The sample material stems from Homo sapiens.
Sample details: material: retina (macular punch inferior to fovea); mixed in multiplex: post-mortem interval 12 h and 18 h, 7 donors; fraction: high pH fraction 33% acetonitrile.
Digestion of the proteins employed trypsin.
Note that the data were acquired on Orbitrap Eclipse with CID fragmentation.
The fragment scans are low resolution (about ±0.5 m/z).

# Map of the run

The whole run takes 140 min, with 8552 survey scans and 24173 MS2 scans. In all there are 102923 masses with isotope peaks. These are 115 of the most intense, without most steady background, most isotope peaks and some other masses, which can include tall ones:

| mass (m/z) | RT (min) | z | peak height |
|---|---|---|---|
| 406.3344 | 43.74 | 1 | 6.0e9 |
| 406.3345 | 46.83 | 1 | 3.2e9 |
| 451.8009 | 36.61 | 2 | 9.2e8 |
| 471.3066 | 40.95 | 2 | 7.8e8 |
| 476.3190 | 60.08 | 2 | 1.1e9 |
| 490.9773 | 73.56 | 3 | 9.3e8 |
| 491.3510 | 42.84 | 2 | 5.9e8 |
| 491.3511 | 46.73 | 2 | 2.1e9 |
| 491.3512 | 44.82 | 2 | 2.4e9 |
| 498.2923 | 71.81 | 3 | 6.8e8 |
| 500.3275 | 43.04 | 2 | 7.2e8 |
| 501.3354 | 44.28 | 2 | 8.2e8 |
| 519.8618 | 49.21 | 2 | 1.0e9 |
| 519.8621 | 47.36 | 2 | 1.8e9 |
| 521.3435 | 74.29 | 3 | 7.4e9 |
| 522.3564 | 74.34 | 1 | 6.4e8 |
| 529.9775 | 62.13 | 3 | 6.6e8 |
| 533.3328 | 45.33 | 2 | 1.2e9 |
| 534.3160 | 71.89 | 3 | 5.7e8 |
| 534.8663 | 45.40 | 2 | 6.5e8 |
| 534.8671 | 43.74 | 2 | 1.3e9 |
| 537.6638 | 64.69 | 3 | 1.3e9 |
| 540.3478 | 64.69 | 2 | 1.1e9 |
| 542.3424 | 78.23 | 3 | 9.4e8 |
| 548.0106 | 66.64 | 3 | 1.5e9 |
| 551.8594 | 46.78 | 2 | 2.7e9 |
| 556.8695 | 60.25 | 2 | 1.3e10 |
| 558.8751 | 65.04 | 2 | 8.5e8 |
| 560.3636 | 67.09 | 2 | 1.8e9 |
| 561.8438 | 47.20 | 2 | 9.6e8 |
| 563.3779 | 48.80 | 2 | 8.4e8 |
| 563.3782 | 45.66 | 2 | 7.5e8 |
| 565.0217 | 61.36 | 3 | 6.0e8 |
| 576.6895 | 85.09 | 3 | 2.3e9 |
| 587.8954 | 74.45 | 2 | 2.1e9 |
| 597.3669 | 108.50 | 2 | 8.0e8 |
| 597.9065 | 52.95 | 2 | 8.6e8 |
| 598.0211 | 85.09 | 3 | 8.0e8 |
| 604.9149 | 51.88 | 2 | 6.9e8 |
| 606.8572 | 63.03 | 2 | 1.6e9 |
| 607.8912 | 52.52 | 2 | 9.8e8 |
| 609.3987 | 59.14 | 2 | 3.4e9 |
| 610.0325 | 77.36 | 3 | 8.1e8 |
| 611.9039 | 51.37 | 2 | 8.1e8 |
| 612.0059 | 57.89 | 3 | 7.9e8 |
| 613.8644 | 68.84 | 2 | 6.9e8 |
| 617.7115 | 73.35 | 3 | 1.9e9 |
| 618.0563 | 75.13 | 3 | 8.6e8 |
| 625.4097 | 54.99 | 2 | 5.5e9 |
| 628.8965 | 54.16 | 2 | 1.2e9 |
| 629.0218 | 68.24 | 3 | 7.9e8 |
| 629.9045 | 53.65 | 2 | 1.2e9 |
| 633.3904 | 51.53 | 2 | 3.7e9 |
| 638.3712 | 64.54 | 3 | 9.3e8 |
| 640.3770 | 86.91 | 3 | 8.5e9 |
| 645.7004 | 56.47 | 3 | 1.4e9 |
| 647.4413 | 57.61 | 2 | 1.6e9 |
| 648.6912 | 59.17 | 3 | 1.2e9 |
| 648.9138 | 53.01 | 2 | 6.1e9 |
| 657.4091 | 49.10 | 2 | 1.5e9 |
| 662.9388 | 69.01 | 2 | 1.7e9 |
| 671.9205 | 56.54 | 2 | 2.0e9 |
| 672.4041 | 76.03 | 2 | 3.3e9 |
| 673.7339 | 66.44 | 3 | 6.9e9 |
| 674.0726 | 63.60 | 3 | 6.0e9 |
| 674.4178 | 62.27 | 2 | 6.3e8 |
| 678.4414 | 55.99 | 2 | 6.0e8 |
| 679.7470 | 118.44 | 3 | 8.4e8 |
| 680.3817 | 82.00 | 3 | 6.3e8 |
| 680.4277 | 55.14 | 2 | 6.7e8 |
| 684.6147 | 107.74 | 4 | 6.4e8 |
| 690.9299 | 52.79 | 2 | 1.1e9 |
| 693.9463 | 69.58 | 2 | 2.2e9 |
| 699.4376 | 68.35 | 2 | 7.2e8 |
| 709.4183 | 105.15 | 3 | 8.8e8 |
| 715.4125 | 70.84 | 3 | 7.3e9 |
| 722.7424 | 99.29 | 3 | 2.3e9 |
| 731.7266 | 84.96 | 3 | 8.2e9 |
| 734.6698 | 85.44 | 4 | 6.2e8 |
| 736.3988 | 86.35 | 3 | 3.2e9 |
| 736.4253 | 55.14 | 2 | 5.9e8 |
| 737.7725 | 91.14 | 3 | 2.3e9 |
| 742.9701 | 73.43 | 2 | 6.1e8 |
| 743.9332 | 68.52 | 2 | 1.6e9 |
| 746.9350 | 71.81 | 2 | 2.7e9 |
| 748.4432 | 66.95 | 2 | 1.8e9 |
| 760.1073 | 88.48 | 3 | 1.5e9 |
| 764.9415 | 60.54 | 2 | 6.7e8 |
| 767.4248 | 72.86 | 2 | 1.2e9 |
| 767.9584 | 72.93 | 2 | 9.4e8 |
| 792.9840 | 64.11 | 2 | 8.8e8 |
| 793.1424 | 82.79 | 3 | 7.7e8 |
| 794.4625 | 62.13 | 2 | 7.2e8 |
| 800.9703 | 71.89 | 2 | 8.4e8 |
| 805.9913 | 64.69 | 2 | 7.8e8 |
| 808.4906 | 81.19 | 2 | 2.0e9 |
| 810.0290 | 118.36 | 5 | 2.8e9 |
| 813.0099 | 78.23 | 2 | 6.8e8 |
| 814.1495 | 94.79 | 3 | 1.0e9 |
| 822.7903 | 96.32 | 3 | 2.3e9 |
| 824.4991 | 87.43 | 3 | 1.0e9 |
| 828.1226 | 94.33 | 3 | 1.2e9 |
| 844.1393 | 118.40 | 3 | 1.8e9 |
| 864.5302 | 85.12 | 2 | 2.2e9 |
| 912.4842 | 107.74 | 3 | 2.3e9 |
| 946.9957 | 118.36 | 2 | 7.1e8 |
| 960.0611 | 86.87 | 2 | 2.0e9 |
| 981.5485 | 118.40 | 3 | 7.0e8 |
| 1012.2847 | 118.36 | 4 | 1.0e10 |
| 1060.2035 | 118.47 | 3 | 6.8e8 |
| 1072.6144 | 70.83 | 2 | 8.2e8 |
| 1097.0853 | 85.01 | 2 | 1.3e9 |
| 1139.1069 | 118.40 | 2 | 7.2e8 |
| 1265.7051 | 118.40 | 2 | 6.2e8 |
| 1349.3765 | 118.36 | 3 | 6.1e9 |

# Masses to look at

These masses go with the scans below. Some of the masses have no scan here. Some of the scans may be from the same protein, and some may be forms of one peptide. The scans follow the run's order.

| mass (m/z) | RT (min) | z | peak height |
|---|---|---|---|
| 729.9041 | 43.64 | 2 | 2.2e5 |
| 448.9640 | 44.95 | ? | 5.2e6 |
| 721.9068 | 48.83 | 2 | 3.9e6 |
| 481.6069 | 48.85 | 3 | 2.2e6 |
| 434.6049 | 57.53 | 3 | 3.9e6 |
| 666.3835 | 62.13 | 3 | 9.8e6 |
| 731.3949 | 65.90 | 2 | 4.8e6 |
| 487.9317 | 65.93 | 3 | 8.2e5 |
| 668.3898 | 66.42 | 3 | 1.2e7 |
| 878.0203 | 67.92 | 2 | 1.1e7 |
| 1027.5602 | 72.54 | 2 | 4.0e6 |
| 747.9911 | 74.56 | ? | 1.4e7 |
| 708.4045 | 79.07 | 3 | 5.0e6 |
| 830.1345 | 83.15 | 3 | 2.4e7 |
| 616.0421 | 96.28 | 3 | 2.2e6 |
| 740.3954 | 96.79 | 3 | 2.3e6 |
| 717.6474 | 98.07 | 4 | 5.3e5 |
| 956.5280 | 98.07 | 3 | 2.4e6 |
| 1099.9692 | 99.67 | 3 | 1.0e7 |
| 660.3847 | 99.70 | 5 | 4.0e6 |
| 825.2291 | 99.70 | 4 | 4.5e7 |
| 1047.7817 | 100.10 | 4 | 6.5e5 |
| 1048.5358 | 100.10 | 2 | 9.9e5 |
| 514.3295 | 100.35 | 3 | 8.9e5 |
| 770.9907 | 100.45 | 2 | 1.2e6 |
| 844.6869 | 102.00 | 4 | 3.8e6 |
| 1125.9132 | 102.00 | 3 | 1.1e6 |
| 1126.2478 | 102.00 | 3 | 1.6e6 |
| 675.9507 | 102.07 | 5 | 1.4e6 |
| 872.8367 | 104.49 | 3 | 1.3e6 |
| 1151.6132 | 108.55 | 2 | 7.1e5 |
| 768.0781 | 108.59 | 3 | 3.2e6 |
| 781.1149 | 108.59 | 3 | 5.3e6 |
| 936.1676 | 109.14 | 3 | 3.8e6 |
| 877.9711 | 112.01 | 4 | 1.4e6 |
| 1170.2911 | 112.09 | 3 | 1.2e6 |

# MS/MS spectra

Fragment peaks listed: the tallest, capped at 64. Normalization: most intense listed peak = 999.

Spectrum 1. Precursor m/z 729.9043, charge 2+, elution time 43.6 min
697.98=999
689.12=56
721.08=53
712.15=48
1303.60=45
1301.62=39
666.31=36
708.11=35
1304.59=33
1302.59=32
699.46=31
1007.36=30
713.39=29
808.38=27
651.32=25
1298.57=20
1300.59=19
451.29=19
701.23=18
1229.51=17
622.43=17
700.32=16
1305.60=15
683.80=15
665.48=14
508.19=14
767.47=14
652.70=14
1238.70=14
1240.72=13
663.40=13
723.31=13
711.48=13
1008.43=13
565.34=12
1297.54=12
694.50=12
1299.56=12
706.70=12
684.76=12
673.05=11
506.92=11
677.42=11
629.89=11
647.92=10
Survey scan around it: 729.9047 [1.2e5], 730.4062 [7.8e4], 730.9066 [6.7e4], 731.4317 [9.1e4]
Labelled peaks:
721.08	p-H2O^2
1007.36	y6
808.38	y4
651.32	b3
Best candidate: [TMTpro]-M[Oxidation]AQWGNK[TMTpro] - highly likely
Source protein: Glutathione S-transferase Mu 3 (GSTM3, P21266)

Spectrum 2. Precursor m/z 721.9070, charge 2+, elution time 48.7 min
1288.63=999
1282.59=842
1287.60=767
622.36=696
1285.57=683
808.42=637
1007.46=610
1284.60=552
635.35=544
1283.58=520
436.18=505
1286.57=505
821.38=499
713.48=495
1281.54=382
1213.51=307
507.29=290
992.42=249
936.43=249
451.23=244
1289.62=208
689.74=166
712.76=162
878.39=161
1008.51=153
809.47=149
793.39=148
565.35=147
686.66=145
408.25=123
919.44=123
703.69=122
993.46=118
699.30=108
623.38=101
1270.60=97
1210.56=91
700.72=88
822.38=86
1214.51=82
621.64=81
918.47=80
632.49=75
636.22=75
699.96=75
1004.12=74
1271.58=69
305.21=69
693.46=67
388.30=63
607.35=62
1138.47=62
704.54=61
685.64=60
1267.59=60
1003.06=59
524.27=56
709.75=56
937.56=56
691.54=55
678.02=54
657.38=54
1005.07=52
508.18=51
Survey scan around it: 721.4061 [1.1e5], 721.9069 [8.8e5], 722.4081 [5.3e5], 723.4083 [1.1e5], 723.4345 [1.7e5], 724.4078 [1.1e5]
Relative to scan 1, the neutral mass is about 15.99 Da lighter. Recurring here: scan 1's y4 and y6. Moved by the same mass: that scan's b3 to 635.35.
Labelled peaks:
622.36	y3
808.42	y4
1007.46	y6
635.35	b3
436.18	b1
821.38	b4
507.29	b2
992.42	b6
936.43	y5
451.23	y1
712.76	p-H2O^2
878.39	b5
1008.51	y6 13C
809.47	y4 13C
793.39	a4
565.35	y2
408.25	a1
919.44	y5-NH3
993.46	b6 13C
623.38	y3 13C
822.38	b4 13C
918.47	y5-H2O
636.22	b3 13C
607.35	a3
937.56	y5 13C
508.18	b2 13C
Best candidate: [TMTpro]-MAQWGNK[TMTpro] - almost certain
Source protein: Glutathione S-transferase Mu 3 (GSTM3, P21266)

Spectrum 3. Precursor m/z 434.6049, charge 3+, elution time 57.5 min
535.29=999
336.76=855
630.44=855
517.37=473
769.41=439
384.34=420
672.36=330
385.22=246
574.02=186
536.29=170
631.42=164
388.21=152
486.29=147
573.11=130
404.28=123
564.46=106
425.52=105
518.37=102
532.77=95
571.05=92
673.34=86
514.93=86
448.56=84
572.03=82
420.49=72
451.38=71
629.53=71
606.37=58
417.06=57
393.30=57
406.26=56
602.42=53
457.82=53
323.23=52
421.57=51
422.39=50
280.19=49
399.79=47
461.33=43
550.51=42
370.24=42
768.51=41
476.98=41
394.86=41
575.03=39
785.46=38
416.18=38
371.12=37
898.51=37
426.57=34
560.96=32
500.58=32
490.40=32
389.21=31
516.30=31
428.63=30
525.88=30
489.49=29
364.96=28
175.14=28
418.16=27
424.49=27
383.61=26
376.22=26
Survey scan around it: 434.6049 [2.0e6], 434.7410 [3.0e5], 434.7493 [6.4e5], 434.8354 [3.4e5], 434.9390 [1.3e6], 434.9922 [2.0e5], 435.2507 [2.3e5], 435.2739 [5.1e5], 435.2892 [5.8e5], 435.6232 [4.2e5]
Labelled peaks:
535.29	y4
336.76	y5^2
630.44	b3
517.37	b2
384.34	b4^2
672.36	y5
536.29	y4 13C
631.42	b3 13C
388.21	y3
404.28	b1
564.46	b7^2
518.37	b2 13C
673.34	y5 13C
514.93	b6^2
393.30	y6^2
602.42	a3
457.82	b5^2
370.24	y3-H2O
785.46	y6
898.51	y7
389.21	y3 13C
175.14	y1
Best candidate: [TMTpro]-VLIHFNVR - almost certain
Source protein: Pleckstrin homology domain-containing family B member 1 (PLEKHB1, Q9UF11)

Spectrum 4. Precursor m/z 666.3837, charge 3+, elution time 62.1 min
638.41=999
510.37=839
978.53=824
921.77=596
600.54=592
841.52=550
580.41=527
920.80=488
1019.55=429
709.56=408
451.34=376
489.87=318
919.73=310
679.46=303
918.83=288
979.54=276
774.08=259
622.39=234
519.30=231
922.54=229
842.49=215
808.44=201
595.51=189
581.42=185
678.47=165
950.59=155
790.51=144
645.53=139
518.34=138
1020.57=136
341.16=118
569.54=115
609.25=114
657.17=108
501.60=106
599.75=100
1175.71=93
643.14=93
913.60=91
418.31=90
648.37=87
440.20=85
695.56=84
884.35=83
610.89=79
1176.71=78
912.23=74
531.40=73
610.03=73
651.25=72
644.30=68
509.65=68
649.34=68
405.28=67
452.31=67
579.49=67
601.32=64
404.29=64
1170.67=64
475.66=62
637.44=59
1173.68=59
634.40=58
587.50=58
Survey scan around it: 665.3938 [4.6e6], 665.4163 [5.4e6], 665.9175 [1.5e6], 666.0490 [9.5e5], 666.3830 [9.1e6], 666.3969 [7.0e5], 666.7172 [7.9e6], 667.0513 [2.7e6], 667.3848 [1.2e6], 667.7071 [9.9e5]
Labelled peaks:
510.37	y6^2
978.53	b5
841.52	b4
580.41	y2
1019.55	y6
709.56	b9^2
451.34	y1
489.87	b5^2 or y9^3
679.46	y3
979.54	b5 13C
774.08	b10^2
842.49	b4 13C
808.44	y4
595.51	b7^2
581.42	y2 13C
678.47	b3
790.51	y10^2 or y4-H2O
1020.57	y6 13C
418.31	b1
531.40	b2
452.31	y1 13C
Best candidate: [TMTpro]-ILFYHPNEVEK[TMTpro] - almost certain
Source protein: Vacuolar fusion protein CCZ1 homolog (CCZ1, P86791)

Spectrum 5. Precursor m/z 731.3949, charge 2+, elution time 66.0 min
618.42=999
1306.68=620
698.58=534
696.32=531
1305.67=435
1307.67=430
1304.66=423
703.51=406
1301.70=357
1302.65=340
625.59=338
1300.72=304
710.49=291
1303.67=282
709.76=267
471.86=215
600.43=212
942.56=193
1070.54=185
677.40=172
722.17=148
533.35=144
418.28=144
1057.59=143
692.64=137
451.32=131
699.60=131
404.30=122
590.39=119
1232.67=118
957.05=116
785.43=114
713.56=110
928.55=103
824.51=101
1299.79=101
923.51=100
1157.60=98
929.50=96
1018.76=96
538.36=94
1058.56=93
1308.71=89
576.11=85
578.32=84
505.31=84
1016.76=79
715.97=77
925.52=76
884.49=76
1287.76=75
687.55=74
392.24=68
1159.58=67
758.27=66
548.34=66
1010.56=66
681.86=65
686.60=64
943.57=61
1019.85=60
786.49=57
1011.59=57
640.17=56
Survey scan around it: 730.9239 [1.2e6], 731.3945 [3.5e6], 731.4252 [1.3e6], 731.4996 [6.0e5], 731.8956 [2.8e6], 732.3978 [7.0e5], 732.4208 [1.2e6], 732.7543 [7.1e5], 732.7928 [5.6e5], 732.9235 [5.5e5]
Labelled peaks:
1070.54	y8
677.40	b3
785.43	y6
824.51	b4
578.32	b2
925.52	b5
884.49	y7
1287.76	b8
392.24	b1
1159.58	b7
786.49	y6 13C
Best candidate: [TMTpro]-SWVFTYAQR - highly likely
Source protein: SPRY domain-containing protein 4 (SPRYD4, Q8WW59)

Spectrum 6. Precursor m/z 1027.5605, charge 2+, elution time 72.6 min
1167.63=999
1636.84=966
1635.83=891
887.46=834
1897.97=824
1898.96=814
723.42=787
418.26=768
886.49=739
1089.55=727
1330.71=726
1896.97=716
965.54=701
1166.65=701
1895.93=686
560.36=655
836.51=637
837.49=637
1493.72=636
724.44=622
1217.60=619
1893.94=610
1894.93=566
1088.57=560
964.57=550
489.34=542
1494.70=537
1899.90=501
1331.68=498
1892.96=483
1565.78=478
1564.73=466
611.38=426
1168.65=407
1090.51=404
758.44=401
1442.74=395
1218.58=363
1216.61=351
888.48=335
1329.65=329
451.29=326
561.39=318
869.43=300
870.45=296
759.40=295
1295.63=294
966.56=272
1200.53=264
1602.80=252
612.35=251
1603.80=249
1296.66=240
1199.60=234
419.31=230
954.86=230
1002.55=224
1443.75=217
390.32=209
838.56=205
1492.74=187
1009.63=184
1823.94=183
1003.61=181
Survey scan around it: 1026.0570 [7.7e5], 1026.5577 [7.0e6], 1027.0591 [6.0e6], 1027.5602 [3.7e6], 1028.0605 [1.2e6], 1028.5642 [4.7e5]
Labelled peaks:
1636.84	y11 13C
1635.83	y11
887.46	y4
723.42	b4
418.26	b1
1089.55	y6
1330.71	y8
1166.65	b8
560.36	b3
836.51	b5
1493.72	y9
1217.60	y7
964.57	b6
489.34	b2
1494.70	y9 13C
1331.68	y8 13C
1565.78	y10 13C
1564.73	y10
611.38	y2
1090.51	y6 13C
758.44	y3
1442.74	b10
1218.58	y7 13C
888.48	y4 13C
451.29	y1
561.39	b3 13C
869.43	y4-H2O
1295.63	b9
1200.53	y7-NH3
1602.80	b11
1603.80	b11 13C
1296.66	b9 13C
1199.60	y7-H2O
419.31	b1 13C
1002.55	y5
1443.75	b10 13C
390.32	a1
1003.61	y5 13C
Best candidate: [TMTpro]-IAAYLQSDQ[Deamidated]FC[Carbamidomethyl]K[TMTpro] at M+1 - highly likely
Source protein: Glutathione S-transferase Mu 3 (GSTM3, P21266)

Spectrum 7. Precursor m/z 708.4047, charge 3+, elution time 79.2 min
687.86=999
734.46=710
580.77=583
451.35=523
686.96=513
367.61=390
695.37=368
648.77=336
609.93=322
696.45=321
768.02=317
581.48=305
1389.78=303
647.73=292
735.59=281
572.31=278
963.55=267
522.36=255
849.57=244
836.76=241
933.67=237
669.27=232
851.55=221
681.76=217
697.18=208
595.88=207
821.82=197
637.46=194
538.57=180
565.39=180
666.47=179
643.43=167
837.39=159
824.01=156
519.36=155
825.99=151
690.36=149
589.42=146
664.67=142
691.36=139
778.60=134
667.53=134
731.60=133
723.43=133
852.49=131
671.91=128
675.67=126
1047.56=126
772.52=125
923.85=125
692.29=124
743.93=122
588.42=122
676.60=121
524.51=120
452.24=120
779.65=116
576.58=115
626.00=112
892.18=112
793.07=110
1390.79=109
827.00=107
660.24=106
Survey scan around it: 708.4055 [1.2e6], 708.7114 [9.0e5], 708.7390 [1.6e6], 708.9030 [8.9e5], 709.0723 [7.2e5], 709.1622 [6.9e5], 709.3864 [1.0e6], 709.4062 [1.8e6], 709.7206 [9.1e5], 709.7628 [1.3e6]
Labelled peaks:
734.46	y4
580.77	b8^2
451.35	y1
695.37	b10^2
1389.78	b10
735.59	y4 13C
963.55	y6
522.36	y2
849.57	y5
933.67	b6
595.88	y8^2
637.46	y3
565.39	b2
666.47	b3
643.43	y9-H2O^2
723.43	b4
1047.56	b7
743.93	b11^2
524.51	b7^2
1390.79	b10 13C
Best candidate: [TMTpro]-FLTGPLNLNDPDAK[TMTpro] - almost certain
Source protein: Vacuolar fusion protein CCZ1 homolog (CCZ1, P86791)

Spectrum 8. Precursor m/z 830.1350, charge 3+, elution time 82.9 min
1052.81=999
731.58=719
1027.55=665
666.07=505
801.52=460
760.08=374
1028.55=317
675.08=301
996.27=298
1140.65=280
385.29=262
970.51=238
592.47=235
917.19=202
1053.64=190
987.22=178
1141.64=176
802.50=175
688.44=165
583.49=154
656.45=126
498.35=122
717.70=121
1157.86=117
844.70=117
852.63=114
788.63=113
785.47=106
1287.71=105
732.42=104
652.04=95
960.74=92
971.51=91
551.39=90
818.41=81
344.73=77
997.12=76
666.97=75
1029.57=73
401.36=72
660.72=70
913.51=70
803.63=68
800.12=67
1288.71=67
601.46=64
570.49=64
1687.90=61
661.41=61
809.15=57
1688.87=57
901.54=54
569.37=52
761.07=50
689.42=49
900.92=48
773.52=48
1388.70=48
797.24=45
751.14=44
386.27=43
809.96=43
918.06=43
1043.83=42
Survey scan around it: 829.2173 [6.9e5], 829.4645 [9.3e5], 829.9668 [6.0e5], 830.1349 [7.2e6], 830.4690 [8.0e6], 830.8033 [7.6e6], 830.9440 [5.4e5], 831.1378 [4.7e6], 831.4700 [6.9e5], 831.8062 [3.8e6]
Labelled peaks:
1052.81	b17^2
731.58	b10^2
1027.55	y10
666.07	b9-H2O^2
801.52	b4
760.08	b11^2
1028.55	y10 13C
675.08	b9^2
996.27	b16^2
1140.65	y11
385.29	y3
970.51	y9
592.47	b8-H2O^2
917.19	b14^2
987.22	b16-H2O^2
1141.64	y11 13C
802.50	b4 13C
688.44	b3
656.45	y6
498.35	y4
1157.86	b19^2
844.70	y16^2
852.63	b13^2
788.63	b12^2
785.47	y7
1287.71	y12
960.74	b15^2 or y18-H2O^2
971.51	y9 13C
551.39	b2 or y5-H2O
344.73	b3^2
401.36	b4^2
913.51	y8
1288.71	y12 13C
601.46	b8^2
1687.90	y16
1688.87	y16 13C
569.37	y5
689.42	b3 13C
900.92	y17^2
773.52	a4
1388.70	y13
751.14	b11-H2O^2
386.27	y3 13C
Best candidate: [TMTpro]-VFHLPTTTFIGGQESALPLR - almost certain
Source protein: 2-oxoglutarate dehydrogenase complex component E1 (OGDH, Q02218)

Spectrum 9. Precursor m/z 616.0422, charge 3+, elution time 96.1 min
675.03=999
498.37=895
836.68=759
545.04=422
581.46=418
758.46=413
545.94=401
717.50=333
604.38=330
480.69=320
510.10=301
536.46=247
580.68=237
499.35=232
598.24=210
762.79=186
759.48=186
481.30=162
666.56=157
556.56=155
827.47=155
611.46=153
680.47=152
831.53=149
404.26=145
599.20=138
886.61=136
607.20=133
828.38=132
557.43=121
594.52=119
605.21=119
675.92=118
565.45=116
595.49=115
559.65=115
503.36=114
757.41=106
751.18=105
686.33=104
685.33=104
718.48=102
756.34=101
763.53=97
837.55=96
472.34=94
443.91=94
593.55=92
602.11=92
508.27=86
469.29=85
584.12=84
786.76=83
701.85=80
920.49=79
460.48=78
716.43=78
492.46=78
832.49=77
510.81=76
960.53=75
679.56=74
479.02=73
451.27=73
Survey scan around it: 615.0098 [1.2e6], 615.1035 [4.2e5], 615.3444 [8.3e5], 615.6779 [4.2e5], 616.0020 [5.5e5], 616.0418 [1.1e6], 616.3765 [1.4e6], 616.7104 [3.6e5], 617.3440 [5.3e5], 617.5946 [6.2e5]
Labelled peaks:
675.03	b9^2
498.37	y4
836.68	b12^2
545.04	b7^2
758.46	y6
717.50	b4
604.38	b3
480.69	b6^2
499.35	y4 13C
759.48	y6 13C
611.46	y5
831.53	b5
404.26	b1
886.61	y7
605.21	b3 13C
565.45	y9^2
718.48	b4 13C
443.91	y7^2
508.27	y8^2
832.49	b5 13C
960.53	b6
Best candidate: [TMTpro]-VSLLNEQFLPLIR - almost certain
Source protein: HEAT repeat-containing protein 1 (HEATR1, Q9H583)

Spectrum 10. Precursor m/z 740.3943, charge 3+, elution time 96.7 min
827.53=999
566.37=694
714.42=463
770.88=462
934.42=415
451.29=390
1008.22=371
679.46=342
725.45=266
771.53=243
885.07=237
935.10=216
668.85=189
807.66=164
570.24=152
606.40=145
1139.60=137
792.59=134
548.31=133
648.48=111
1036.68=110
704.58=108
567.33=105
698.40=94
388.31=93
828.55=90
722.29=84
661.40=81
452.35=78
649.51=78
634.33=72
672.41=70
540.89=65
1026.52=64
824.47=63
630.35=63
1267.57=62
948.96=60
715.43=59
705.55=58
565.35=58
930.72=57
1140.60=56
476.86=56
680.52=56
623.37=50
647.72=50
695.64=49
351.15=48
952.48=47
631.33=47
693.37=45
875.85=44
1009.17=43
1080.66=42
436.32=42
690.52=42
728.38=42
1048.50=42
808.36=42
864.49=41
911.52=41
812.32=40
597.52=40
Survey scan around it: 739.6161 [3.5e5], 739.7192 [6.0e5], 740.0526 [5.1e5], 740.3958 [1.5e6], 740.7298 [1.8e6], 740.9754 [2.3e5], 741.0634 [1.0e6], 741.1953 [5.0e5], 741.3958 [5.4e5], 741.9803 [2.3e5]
Labelled peaks:
827.53	b12^2
566.37	y2
714.42	b10^2
770.88	b11^2
451.29	y1
679.46	y3
885.07	b13^2
807.66	y11^2
570.24	b8^2
606.40	b3
1139.60	b8
792.59	y4
548.31	y2-H2O
567.33	y2 13C
698.40	y9^2
661.40	y3-H2O
452.35	y1 13C
634.33	b9^2
540.89	y6^2
1026.52	b7
824.47	b5
1267.57	b9
1140.60	b8 13C
476.86	y5^2
680.52	y3 13C
952.48	y5
693.37	b4
1080.66	y6
436.32	b1
911.52	b6
597.52	y7^2
Best candidate: [TMTpro]-MGISMSDIQC[Carbamidomethyl]LLDK[TMTpro] - almost certain
Source protein: Inositol 1,4,5-trisphosphate-gated calcium channel ITPR2 (ITPR2, Q14571)

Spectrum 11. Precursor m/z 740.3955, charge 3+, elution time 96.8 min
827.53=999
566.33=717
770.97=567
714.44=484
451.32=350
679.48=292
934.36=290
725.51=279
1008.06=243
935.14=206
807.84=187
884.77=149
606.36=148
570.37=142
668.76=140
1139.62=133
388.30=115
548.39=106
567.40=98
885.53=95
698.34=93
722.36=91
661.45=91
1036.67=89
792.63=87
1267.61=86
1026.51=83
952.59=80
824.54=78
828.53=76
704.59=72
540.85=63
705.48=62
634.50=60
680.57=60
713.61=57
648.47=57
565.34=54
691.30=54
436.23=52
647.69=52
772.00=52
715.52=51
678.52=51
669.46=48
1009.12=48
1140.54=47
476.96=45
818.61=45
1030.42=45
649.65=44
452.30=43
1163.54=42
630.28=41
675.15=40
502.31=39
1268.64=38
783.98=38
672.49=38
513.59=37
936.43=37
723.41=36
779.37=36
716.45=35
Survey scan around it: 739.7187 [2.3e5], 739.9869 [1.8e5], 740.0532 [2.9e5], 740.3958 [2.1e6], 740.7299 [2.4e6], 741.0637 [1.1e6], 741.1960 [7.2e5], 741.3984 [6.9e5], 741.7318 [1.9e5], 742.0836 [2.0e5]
The same precursor as scan 10 and at about the same time. Recurring here: scan 10's y1, y2, y3, y4, y5, y6^2, y9^2 and y11^2.
Labelled peaks:
827.53	b12^2
566.33	y2
770.97	b11^2
714.44	b10^2
451.32	y1
679.48	y3
807.84	y11^2
884.77	b13^2
606.36	b3
570.37	b8^2
1139.62	b8
548.39	y2-H2O
567.40	y2 13C
698.34	y9^2
661.45	y3-H2O
792.63	y4
1267.61	b9
1026.51	b7
952.59	y5
824.54	b5
540.85	y6^2
634.50	b9^2
680.57	y3 13C
436.23	b1
1140.54	b8 13C
452.30	y1 13C
1268.64	b9 13C
Best candidate: [TMTpro]-MGISMSDIQC[Carbamidomethyl]LLDK[TMTpro] - almost certain
Source protein: Inositol 1,4,5-trisphosphate-gated calcium channel ITPR2 (ITPR2, Q14571)

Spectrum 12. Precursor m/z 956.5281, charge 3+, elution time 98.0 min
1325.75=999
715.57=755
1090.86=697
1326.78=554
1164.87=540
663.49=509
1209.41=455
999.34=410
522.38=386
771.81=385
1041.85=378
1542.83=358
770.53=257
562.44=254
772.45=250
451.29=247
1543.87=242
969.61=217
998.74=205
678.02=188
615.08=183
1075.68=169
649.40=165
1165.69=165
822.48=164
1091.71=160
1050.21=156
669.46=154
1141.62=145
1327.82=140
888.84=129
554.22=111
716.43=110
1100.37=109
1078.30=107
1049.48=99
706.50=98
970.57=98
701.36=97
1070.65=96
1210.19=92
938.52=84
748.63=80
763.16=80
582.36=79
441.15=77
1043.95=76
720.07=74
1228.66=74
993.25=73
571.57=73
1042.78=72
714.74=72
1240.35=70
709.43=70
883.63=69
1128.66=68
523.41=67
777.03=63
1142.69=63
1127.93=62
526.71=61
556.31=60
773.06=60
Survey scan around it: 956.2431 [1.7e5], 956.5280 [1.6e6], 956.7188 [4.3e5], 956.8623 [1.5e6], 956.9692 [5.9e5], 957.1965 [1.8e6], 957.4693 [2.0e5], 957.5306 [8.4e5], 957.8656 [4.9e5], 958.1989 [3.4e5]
Labelled peaks:
1325.75	y9
715.57	b12^2
1326.78	y9 13C
1164.87	b20-H2O^2
663.49	y9^2
1209.41	b21^2
522.38	y2
771.81	b13^2
1542.83	b13
770.53	y4
562.44	b3
451.29	y1
1543.87	b13 13C
969.61	b6
678.02	b11-H2O^2
615.08	y8^2 or b9^2
822.48	b5
669.46	y3
1141.62	b8
1100.37	b19^2
1049.48	b18^2
706.50	b12-H2O^2
970.57	b6 13C
1070.65	b7
748.63	y11^2
763.16	b13-H2O^2
720.07	y10^2
993.25	b17^2
709.43	b4
883.63	y5
523.41	y2 13C
777.03	y12^2
1142.69	b8 13C
Best candidate: [TMTpro]-TGVFLFTASSGGLPTDEITFAK[TMTpro] - almost certain
Source protein: Steryl-sulfatase (STS, P08842)

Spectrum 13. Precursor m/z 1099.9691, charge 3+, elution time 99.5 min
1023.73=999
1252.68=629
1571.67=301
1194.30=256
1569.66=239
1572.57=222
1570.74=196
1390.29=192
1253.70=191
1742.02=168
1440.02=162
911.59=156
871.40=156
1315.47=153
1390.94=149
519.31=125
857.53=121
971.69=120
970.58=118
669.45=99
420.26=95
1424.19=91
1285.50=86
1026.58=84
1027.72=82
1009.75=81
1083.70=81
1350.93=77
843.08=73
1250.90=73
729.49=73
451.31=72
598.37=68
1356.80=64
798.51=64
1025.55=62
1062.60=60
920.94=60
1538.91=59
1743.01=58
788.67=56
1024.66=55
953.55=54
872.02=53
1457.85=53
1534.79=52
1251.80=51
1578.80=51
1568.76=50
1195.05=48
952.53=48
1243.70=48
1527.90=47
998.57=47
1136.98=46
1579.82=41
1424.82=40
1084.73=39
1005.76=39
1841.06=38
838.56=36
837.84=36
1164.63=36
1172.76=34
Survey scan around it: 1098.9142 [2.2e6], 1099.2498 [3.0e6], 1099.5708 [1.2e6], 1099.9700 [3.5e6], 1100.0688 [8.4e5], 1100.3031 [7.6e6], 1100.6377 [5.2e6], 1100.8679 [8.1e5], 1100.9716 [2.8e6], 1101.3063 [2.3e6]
Labelled peaks:
1023.73	b14^2
1252.68	y8
1194.30	b17^2
1390.29	y20^2
1253.70	y8 13C
1742.02	y10
1440.02	y21^2
911.59	y5
871.40	y10^2
1315.47	b19^2
519.31	b2
857.53	b6
971.69	y12^2
970.58	b7
669.45	y3
420.26	b1
1424.19	b21^2
1285.50	y18^2
1026.58	y6
1083.70	b8
1350.93	b20^2
843.08	y9^2
1250.90	b18^2
729.49	b4
451.31	y1
1356.80	b10
798.51	y4
1538.91	b12-H2O
1743.01	y10 13C
1457.85	b11
952.53	b7-H2O
1243.70	b9
1084.73	b8 13C
1841.06	y11
1164.63	y15^2
Best candidate: [TMTpro]-DVPIGAIIC[Carbamidomethyl]ITVGK[TMTpro]PEDIEAFK[TMTpro] - almost certain
Source protein: Dihydrolipoyllysine-residue acetyltransferase component of pyruvate dehydrogenase complex, mitochondrial (DLAT, P10515)

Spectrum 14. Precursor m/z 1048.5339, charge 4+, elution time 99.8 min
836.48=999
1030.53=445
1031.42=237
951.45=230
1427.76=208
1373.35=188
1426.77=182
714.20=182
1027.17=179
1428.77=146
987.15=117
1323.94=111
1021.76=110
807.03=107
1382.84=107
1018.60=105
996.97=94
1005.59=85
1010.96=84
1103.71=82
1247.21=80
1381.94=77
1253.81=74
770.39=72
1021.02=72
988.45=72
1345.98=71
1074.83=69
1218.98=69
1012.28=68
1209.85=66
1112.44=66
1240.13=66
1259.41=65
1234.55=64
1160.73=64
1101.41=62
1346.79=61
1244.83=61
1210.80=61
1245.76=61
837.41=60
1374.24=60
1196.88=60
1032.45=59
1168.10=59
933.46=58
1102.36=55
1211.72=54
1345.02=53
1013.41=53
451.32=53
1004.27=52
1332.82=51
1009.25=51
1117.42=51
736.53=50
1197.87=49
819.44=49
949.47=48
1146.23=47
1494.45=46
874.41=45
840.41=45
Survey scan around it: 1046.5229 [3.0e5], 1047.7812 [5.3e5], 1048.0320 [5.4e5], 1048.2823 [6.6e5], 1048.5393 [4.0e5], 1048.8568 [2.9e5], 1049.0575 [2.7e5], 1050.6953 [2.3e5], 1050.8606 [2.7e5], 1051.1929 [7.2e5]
Labelled peaks:
1427.76	a11
1426.77	y13
714.20	y13^2
807.03	y15^2
1381.94	b24^2
770.39	b4
1021.02	y20^2
1209.85	b20^2
1112.44	b8
1196.88	y23^2
1146.23	y22^2
840.41	y8
Best candidate: [TMTpro]-SMSC[Carbamidomethyl]PSTGLTEDILTHIGNVASSVPVENFTIHGGLSR at M+3 - highly likely
Source protein: 2-oxoglutarate dehydrogenase complex component E1 (OGDH, Q02218)

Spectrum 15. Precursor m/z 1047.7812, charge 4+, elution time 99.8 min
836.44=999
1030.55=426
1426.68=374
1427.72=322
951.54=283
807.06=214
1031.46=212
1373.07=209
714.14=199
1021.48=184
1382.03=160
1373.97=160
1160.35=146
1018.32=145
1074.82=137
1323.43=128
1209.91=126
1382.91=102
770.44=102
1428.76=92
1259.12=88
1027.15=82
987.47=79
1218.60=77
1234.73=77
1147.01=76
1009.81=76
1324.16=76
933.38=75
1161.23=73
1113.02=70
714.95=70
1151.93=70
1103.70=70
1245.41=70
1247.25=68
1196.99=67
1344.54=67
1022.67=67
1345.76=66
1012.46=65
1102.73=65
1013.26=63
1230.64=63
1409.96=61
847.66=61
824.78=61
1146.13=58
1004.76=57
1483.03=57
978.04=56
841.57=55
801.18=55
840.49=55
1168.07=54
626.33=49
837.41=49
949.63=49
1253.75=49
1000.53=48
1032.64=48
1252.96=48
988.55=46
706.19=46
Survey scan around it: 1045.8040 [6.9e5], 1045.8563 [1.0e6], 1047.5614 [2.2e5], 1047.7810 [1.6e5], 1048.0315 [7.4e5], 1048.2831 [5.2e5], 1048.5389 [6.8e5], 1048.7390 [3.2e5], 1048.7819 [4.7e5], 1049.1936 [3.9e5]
Labelled peaks:
1426.68	y13
1427.72	y13 13C
807.06	y15^2
1373.07	b24-H2O^2 or b24-NH3^2
714.14	y13^2
1021.48	y20^2
1382.03	b24^2
1160.35	b19^2
1018.32	b16^2
1074.82	b17^2
1209.91	b20^2
770.44	b4
987.47	y9
1230.64	y11
1146.13	y22^2
840.49	y8
626.33	y6
988.55	y9 13C
Best candidate: [TMTpro]-SMSC[Carbamidomethyl]PSTGLTEDILTHIGNVASSVPVENFTIHGGLSR - highly likely
Source protein: 2-oxoglutarate dehydrogenase complex component E1 (OGDH, Q02218)

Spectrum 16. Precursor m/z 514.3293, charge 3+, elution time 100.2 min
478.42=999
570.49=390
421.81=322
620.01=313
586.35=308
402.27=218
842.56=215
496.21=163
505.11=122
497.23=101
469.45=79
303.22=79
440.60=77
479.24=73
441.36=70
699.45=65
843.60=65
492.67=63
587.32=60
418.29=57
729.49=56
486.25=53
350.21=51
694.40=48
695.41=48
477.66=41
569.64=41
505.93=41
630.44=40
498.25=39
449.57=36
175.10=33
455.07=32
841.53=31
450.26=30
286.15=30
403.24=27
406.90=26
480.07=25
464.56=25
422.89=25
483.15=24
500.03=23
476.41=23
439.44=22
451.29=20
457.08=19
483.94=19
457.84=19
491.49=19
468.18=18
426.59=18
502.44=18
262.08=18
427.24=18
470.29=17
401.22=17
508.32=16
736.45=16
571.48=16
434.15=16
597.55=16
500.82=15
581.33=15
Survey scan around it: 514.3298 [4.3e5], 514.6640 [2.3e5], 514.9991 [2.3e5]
Labelled peaks:
478.42	b6^2
570.49	b8^2
421.81	b5^2
620.01	b9^2
586.35	y5
402.27	y3
842.56	b5
505.11	b7-H2O^2
303.22	y2
699.45	y6
843.60	b5 13C
587.32	y5 13C
418.29	b1
729.49	b4
350.21	y6^2
175.10	y1
286.15	y2-NH3
403.24	y3 13C
406.90	y7^2
Best candidate: [TMTpro]-LVPDLLAIVQR - almost certain
Source protein: HEAT repeat-containing protein 1 (HEATR1, Q9H583)

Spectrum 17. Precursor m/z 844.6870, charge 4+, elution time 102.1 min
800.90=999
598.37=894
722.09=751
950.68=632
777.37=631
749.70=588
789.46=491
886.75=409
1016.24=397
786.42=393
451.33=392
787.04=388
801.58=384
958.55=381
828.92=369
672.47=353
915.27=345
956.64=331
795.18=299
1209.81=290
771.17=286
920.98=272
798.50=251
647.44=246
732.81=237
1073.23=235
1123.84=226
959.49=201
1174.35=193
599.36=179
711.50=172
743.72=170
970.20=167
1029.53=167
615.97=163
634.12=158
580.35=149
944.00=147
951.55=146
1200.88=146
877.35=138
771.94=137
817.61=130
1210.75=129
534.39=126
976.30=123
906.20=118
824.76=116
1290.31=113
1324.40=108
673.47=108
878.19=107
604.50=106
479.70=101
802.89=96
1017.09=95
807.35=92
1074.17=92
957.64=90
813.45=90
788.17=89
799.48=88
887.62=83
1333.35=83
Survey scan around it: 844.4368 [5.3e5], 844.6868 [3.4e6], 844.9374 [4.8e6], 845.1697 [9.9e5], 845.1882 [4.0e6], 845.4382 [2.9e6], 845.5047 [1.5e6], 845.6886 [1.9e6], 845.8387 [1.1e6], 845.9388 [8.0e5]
Labelled peaks:
598.37	y2
722.09	b11^2
950.68	b16^2
886.75	b14^2
1016.24	b17^2
786.42	b12^2
451.33	y1
958.55	y5
672.47	b10^2
915.27	b15^2
1209.81	b21^2
798.50	y4
1073.23	b18^2
1123.84	b19^2
959.49	y5 13C
1174.35	b20^2
599.36	y2 13C
711.50	y3
1029.53	y6
615.97	b9^2
580.35	b8^2 or y2-H2O
906.20	b15-H2O^2
1324.40	b23-H2O^2
802.89	y12^2
799.48	y4 13C
1333.35	b23^2
Best candidate: [TMTpro]-FEALAAHDALVELSGAMNTTAC[Carbamidomethyl]SLM[Oxidation]K[TMTpro] - almost certain
Source protein: Fumarate hydratase, mitochondrial (FH, P07954)

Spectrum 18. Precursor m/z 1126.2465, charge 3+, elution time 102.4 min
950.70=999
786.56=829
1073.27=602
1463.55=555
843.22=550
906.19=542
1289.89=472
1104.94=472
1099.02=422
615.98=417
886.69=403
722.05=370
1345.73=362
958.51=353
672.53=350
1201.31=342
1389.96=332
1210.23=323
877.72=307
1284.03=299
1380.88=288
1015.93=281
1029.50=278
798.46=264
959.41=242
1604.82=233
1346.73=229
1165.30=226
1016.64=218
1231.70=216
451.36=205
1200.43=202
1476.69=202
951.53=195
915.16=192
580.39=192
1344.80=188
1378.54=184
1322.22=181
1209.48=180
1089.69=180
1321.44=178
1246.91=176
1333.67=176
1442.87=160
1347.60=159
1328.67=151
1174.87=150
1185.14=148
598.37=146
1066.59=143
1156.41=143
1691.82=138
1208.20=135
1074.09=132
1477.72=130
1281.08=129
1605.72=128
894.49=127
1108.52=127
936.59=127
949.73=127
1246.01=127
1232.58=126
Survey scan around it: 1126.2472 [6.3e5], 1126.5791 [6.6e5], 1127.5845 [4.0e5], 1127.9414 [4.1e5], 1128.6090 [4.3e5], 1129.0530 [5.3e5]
Labelled peaks:
950.70	b16^2
786.56	b12^2
1073.27	b18^2
1463.55	b25^2
843.22	b13^2
906.19	b15-H2O^2
1289.89	b22^2
615.98	b9^2
886.69	b14^2
722.05	b11^2
1345.73	y9
958.51	y5
672.53	b10^2
1389.96	b24^2
877.72	b14-H2O^2
1380.88	b24-H2O^2
1015.93	b17^2
1029.50	y6
798.46	y4
959.41	y5 13C
1604.82	y12
1346.73	y9 13C
1165.30	b20-H2O^2
1231.70	y8
451.36	y1
1476.69	y10
915.16	b15^2
580.39	y2-H2O or b8^2
1209.48	b21^2
1442.87	b11
1328.67	y9-NH3
598.37	y2
1691.82	y13
1477.72	y10 13C
1605.72	y12 13C
1232.58	y8 13C
Best candidate: [TMTpro]-FEALAAHDALVELSGAMNTTAC[Carbamidomethyl]SLM[Oxidation]K[TMTpro] at M+1 - highly likely
Source protein: Fumarate hydratase, mitochondrial (FH, P07954)

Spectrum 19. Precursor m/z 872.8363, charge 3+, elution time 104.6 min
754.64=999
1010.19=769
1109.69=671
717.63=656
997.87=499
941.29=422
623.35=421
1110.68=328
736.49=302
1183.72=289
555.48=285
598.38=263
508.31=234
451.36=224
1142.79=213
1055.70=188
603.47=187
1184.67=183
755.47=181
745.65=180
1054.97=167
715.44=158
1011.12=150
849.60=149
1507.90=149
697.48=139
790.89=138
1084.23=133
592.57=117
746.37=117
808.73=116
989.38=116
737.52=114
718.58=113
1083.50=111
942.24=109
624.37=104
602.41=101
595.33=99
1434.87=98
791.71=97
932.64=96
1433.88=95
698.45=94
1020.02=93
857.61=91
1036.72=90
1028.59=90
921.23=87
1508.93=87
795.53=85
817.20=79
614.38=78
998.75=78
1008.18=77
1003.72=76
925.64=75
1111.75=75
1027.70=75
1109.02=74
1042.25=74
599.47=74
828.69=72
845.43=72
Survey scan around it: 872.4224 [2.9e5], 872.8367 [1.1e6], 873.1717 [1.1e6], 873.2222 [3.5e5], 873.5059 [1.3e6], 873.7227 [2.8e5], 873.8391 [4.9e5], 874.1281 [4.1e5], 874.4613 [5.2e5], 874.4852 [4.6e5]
Labelled peaks:
754.64	b10^2
1010.19	y15-H2O^2
1109.69	y7
717.63	y10^2
997.87	b14^2
941.29	b13^2
623.35	y3
1110.68	y7 13C
736.49	y4
1183.72	b7
555.48	y7^2
508.31	y2
451.36	y1
1184.67	b7 13C
745.65	b10-H2O^2
1054.97	b15^2
849.60	y5
1507.90	b10
790.89	y11^2
592.57	b7^2
737.52	y4 13C
1083.50	b16^2
624.37	y3 13C
1434.87	y10 13C
1433.88	y10
1036.72	b6
1508.93	b10 13C
Best candidate: FK[TMTpro]LDLDFPNLPYLLDGK[TMTpro] - almost certain
Source protein: Glutathione S-transferase Mu 3 (GSTM3, P21266)

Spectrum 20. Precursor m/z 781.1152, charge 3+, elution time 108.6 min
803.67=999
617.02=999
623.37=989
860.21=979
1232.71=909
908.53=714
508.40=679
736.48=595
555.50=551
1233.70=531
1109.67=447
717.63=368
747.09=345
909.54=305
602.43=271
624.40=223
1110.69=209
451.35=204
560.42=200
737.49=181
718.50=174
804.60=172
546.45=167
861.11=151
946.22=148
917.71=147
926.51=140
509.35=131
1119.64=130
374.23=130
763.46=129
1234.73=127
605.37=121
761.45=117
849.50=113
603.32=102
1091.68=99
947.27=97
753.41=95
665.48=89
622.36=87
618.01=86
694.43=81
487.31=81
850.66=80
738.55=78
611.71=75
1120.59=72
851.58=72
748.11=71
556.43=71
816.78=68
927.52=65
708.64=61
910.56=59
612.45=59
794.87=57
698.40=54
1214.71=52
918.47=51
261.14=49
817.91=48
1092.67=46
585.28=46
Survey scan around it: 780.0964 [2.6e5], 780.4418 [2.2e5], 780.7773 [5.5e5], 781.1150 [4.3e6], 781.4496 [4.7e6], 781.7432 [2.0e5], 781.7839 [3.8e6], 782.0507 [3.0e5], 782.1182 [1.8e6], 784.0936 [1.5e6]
Relative to scan 19, this peptide measures about 275.16 Da lighter. Shared peaks include that scan's y1, y2, y3, y4, y5, y7, y7^2 and y10^2. Moved by the same mass, divided by the ion's charge: scan 19's b6 to 761.45 (b4 here), b7 to 908.53 (b5 here), b10 to 1232.71 (b8 here), b10^2 to 617.02 (b8^2 here), b13^2 to 803.67 (b11^2 here).
Labelled peaks:
803.67	b11^2
617.02	b8^2
623.37	y3
860.21	b12^2
1232.71	b8
908.53	b5
508.40	y2
736.48	y4
555.50	y7^2
1233.70	b8 13C
1109.67	y7
717.63	y10^2
747.09	b10^2
909.54	b5 13C
624.40	y3 13C
1110.69	y7 13C
451.35	y1
560.42	b7^2
737.49	y4 13C
546.45	y7-H2O^2
946.22	b14^2
917.71	b13^2
509.35	y2 13C
1119.64	b7
605.37	y3-H2O
761.45	b4
849.50	y5
1091.68	y7-H2O
665.48	b9^2
850.66	y5 13C
1120.59	b7 13C
708.64	y10-H2O^2
1214.71	b8-H2O
Best candidate: [TMTpro]-LDLDFPNLPYLLDGK[TMTpro] - almost certain
Source protein: Glutathione S-transferase Mu 3 (GSTM3, P21266)

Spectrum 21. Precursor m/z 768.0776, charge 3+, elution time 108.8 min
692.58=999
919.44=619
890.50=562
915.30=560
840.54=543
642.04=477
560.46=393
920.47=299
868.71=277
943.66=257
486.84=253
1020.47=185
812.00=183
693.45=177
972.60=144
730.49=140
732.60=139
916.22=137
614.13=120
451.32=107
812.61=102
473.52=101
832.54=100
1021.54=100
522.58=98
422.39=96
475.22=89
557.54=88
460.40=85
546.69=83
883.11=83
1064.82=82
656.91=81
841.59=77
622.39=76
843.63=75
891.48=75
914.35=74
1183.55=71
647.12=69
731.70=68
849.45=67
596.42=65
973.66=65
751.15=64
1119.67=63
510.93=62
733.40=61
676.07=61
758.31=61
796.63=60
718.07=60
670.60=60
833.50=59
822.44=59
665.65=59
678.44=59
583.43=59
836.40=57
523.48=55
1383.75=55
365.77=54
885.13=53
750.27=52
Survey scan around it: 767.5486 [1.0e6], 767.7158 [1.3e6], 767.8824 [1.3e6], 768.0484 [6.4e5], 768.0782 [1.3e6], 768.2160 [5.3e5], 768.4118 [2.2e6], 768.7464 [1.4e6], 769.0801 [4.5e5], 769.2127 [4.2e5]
Labelled peaks:
692.58	b10^2
919.44	y7
642.04	b9^2
560.46	b8^2
920.47	y7 13C
486.84	b7^2
1020.47	y8
972.60	b7
730.49	b5 or y11^2
1021.54	y8 13C
422.39	b6^2
475.22	y3
460.40	y7^2
1064.82	b16^2
656.91	y10-H2O^2
622.39	y4
843.63	b6
1183.55	y9
973.66	b7 13C
1119.67	b8
510.93	y8^2
796.63	b12-H2O^2
583.43	y9-H2O^2
1383.75	b10
Best candidate: [TMTpro]-AGLLALEFYTPEAFNWR - almost certain
Source protein: Dipeptidyl peptidase 3 (DPP3, Q9NY33)

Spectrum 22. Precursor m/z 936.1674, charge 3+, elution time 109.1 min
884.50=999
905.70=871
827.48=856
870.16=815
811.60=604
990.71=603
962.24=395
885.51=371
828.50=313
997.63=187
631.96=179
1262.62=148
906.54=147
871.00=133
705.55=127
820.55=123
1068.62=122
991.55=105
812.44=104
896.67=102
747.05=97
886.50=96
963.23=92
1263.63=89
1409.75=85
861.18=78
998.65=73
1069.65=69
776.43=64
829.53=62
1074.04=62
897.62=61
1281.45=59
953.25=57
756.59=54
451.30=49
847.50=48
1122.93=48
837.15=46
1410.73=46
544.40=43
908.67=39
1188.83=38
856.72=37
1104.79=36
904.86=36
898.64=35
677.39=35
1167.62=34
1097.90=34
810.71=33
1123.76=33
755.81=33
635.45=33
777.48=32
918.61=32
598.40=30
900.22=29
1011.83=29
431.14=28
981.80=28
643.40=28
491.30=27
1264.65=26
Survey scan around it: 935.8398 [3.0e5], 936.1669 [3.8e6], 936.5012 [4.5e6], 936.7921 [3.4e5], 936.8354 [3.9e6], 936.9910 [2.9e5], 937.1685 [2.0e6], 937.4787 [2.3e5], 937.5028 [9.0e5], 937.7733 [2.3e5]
Labelled peaks:
884.50	y9
905.70	b13^2
827.48	y8
870.16	b12^2
811.60	b11-H2O^2
990.71	b15^2
962.24	b14^2
885.51	y9 13C
828.50	y8 13C
997.63	y10
631.96	b8^2
1262.62	b8
705.55	b9^2
820.55	b11^2
1068.62	y11
896.67	b13-H2O^2
1263.63	b8 13C
1409.75	b9
998.65	y10 13C
1069.65	y11 13C
776.43	b3
847.50	b4
1410.73	b9 13C
544.40	y5
1188.83	b19^2
677.39	b2
1167.62	y12
777.48	b3 13C
431.14	y4
643.40	y6
491.30	b1
Best candidate: [TMTpro]-WWVADSNVFTEVAIGPSVLNAAR - almost certain
Source protein: Isoleucine--tRNA ligase, mitochondrial (IARS2, Q9NSE4)

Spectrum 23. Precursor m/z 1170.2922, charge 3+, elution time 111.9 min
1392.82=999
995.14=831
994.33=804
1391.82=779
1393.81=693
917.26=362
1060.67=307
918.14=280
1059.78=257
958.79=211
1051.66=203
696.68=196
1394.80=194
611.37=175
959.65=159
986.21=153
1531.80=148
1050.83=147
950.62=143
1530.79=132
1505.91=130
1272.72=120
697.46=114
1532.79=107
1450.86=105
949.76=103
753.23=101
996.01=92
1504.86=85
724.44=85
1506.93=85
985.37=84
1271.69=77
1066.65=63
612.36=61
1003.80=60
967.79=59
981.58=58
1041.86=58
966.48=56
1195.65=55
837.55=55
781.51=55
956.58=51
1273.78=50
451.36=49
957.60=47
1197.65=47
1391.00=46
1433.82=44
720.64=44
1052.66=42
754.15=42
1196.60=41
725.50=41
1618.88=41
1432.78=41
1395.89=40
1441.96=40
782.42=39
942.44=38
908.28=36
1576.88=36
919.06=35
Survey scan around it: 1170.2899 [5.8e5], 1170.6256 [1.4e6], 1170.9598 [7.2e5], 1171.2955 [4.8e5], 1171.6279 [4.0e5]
Labelled peaks:
1392.82	b22^2
994.33	b15-H2O^2
1391.82	y9
917.26	b13^2
1059.78	b16^2
958.79	b14-H2O^2
696.68	y9^2
611.37	y2
1531.80	b10 13C
1050.83	b16-H2O^2
1530.79	b10
753.23	y10^2
1504.86	y10
724.44	y3
1271.69	b8
612.36	y2 13C
967.79	b14^2
966.48	y5
1195.65	y7
837.55	y4
956.58	b5
451.36	y1
1196.60	y7 13C
725.50	y3 13C
Best candidate: [TMTpro]-FLDYLSDLC[Carbamidomethyl]VSNTTAIPVTQELIC[Carbamidomethyl]K[TMTpro] - highly likely
Source protein: Inositol 1,4,5-trisphosphate-gated calcium channel ITPR2 (ITPR2, Q14571)

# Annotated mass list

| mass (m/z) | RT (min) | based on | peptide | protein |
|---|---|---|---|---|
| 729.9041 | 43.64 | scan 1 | [TMTpro]-M[Oxidation]AQWGNK[TMTpro] | GSTM3 |
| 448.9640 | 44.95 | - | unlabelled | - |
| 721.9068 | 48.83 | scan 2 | [TMTpro]-MAQWGNK[TMTpro] | GSTM3 |
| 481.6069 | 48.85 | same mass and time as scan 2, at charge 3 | [TMTpro]-MAQWGNK[TMTpro] | GSTM3 |
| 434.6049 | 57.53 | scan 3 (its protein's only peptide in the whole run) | [TMTpro]-VLIHFNVR | PLEKHB1 (rests on one peptide) |
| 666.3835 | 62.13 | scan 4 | [TMTpro]-ILFYHPNEVEK[TMTpro] | CCZ1 |
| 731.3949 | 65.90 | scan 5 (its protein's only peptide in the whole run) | [TMTpro]-SWVFTYAQR | SPRYD4 (rests on one peptide) |
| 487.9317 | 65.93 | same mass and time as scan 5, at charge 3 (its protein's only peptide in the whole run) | [TMTpro]-SWVFTYAQR | SPRYD4 (rests on one peptide) |
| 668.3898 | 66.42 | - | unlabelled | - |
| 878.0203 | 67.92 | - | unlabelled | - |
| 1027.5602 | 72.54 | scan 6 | [TMTpro]-IAAYLQSDQ[Deamidated]FC[Carbamidomethyl]K[TMTpro] at M+1 | GSTM3 |
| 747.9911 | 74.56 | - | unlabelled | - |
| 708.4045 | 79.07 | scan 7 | [TMTpro]-FLTGPLNLNDPDAK[TMTpro] | CCZ1 |
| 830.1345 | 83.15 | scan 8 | [TMTpro]-VFHLPTTTFIGGQESALPLR | OGDH |
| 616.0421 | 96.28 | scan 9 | [TMTpro]-VSLLNEQFLPLIR | HEATR1 |
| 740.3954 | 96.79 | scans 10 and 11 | [TMTpro]-MGISMSDIQC[Carbamidomethyl]LLDK[TMTpro] | ITPR2 |
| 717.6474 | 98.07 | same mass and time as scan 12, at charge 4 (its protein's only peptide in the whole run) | [TMTpro]-TGVFLFTASSGGLPTDEITFAK[TMTpro] | STS (rests on one peptide) |
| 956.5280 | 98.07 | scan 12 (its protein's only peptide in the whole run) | [TMTpro]-TGVFLFTASSGGLPTDEITFAK[TMTpro] | STS (rests on one peptide) |
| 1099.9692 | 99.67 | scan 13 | [TMTpro]-DVPIGAIIC[Carbamidomethyl]ITVGK[TMTpro]PEDIEAFK[TMTpro] | DLAT |
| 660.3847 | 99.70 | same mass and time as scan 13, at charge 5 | [TMTpro]-DVPIGAIIC[Carbamidomethyl]ITVGK[TMTpro]PEDIEAFK[TMTpro] | DLAT |
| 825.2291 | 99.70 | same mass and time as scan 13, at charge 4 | [TMTpro]-DVPIGAIIC[Carbamidomethyl]ITVGK[TMTpro]PEDIEAFK[TMTpro] | DLAT |
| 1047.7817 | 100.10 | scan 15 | [TMTpro]-SMSC[Carbamidomethyl]PSTGLTEDILTHIGNVASSVPVENFTIHGGLSR | OGDH |
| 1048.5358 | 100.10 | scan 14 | [TMTpro]-SMSC[Carbamidomethyl]PSTGLTEDILTHIGNVASSVPVENFTIHGGLSR at M+3 | OGDH |
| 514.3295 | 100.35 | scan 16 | [TMTpro]-LVPDLLAIVQR | HEATR1 |
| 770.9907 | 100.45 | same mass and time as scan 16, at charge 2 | [TMTpro]-LVPDLLAIVQR | HEATR1 |
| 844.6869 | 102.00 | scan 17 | [TMTpro]-FEALAAHDALVELSGAMNTTAC[Carbamidomethyl]SLM[Oxidation]K[TMTpro] | FH |
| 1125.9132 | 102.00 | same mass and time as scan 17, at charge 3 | [TMTpro]-FEALAAHDALVELSGAMNTTAC[Carbamidomethyl]SLM[Oxidation]K[TMTpro] | FH |
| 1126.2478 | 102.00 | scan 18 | [TMTpro]-FEALAAHDALVELSGAMNTTAC[Carbamidomethyl]SLM[Oxidation]K[TMTpro] at M+1 | FH |
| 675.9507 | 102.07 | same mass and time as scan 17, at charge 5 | [TMTpro]-FEALAAHDALVELSGAMNTTAC[Carbamidomethyl]SLM[Oxidation]K[TMTpro] | FH |
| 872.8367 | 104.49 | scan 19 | FK[TMTpro]LDLDFPNLPYLLDGK[TMTpro] | GSTM3 |
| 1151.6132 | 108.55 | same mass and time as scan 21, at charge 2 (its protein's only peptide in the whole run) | [TMTpro]-AGLLALEFYTPEAFNWR | DPP3 (rests on one peptide) |
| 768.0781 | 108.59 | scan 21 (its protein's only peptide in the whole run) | [TMTpro]-AGLLALEFYTPEAFNWR | DPP3 (rests on one peptide) |
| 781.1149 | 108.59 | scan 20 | [TMTpro]-LDLDFPNLPYLLDGK[TMTpro] | GSTM3 |
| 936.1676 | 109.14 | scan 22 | [TMTpro]-WWVADSNVFTEVAIGPSVLNAAR | IARS2 |
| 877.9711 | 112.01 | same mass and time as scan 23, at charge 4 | [TMTpro]-FLDYLSDLC[Carbamidomethyl]VSNTTAIPVTQELIC[Carbamidomethyl]K[TMTpro] | ITPR2 |
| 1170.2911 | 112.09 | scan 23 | [TMTpro]-FLDYLSDLC[Carbamidomethyl]VSNTTAIPVTQELIC[Carbamidomethyl]K[TMTpro] | ITPR2 |

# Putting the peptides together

- Scans 1, 2, 6, 19 and 20: 4 peptides of Glutathione S-transferase Mu 3 (GSTM3, P21266). These scans cover residues 55-71, 198-209 and 216-222 of its 225 residues.
- Scans 4 and 7: 2 peptides of Vacuolar fusion protein CCZ1 homolog (CCZ1, P86791). These scans cover residues 45-55 and 282-295 of its 482 residues.
- Scans 8, 14 and 15: 2 peptides of 2-oxoglutarate dehydrogenase complex component E1 (OGDH, Q02218). These scans cover residues 185-204 and 601-637 of its 1023 residues.
- Scans 9 and 16: 2 peptides of HEAT repeat-containing protein 1 (HEATR1, Q9H583). These scans cover residues 418-430 and 1644-1654 of its 2144 residues.
- Scans 10, 11 and 23: 2 peptides of Inositol 1,4,5-trisphosphate-gated calcium channel ITPR2 (ITPR2, Q14571). These scans cover residues 630-654 and 1738-1751 of its 2701 residues.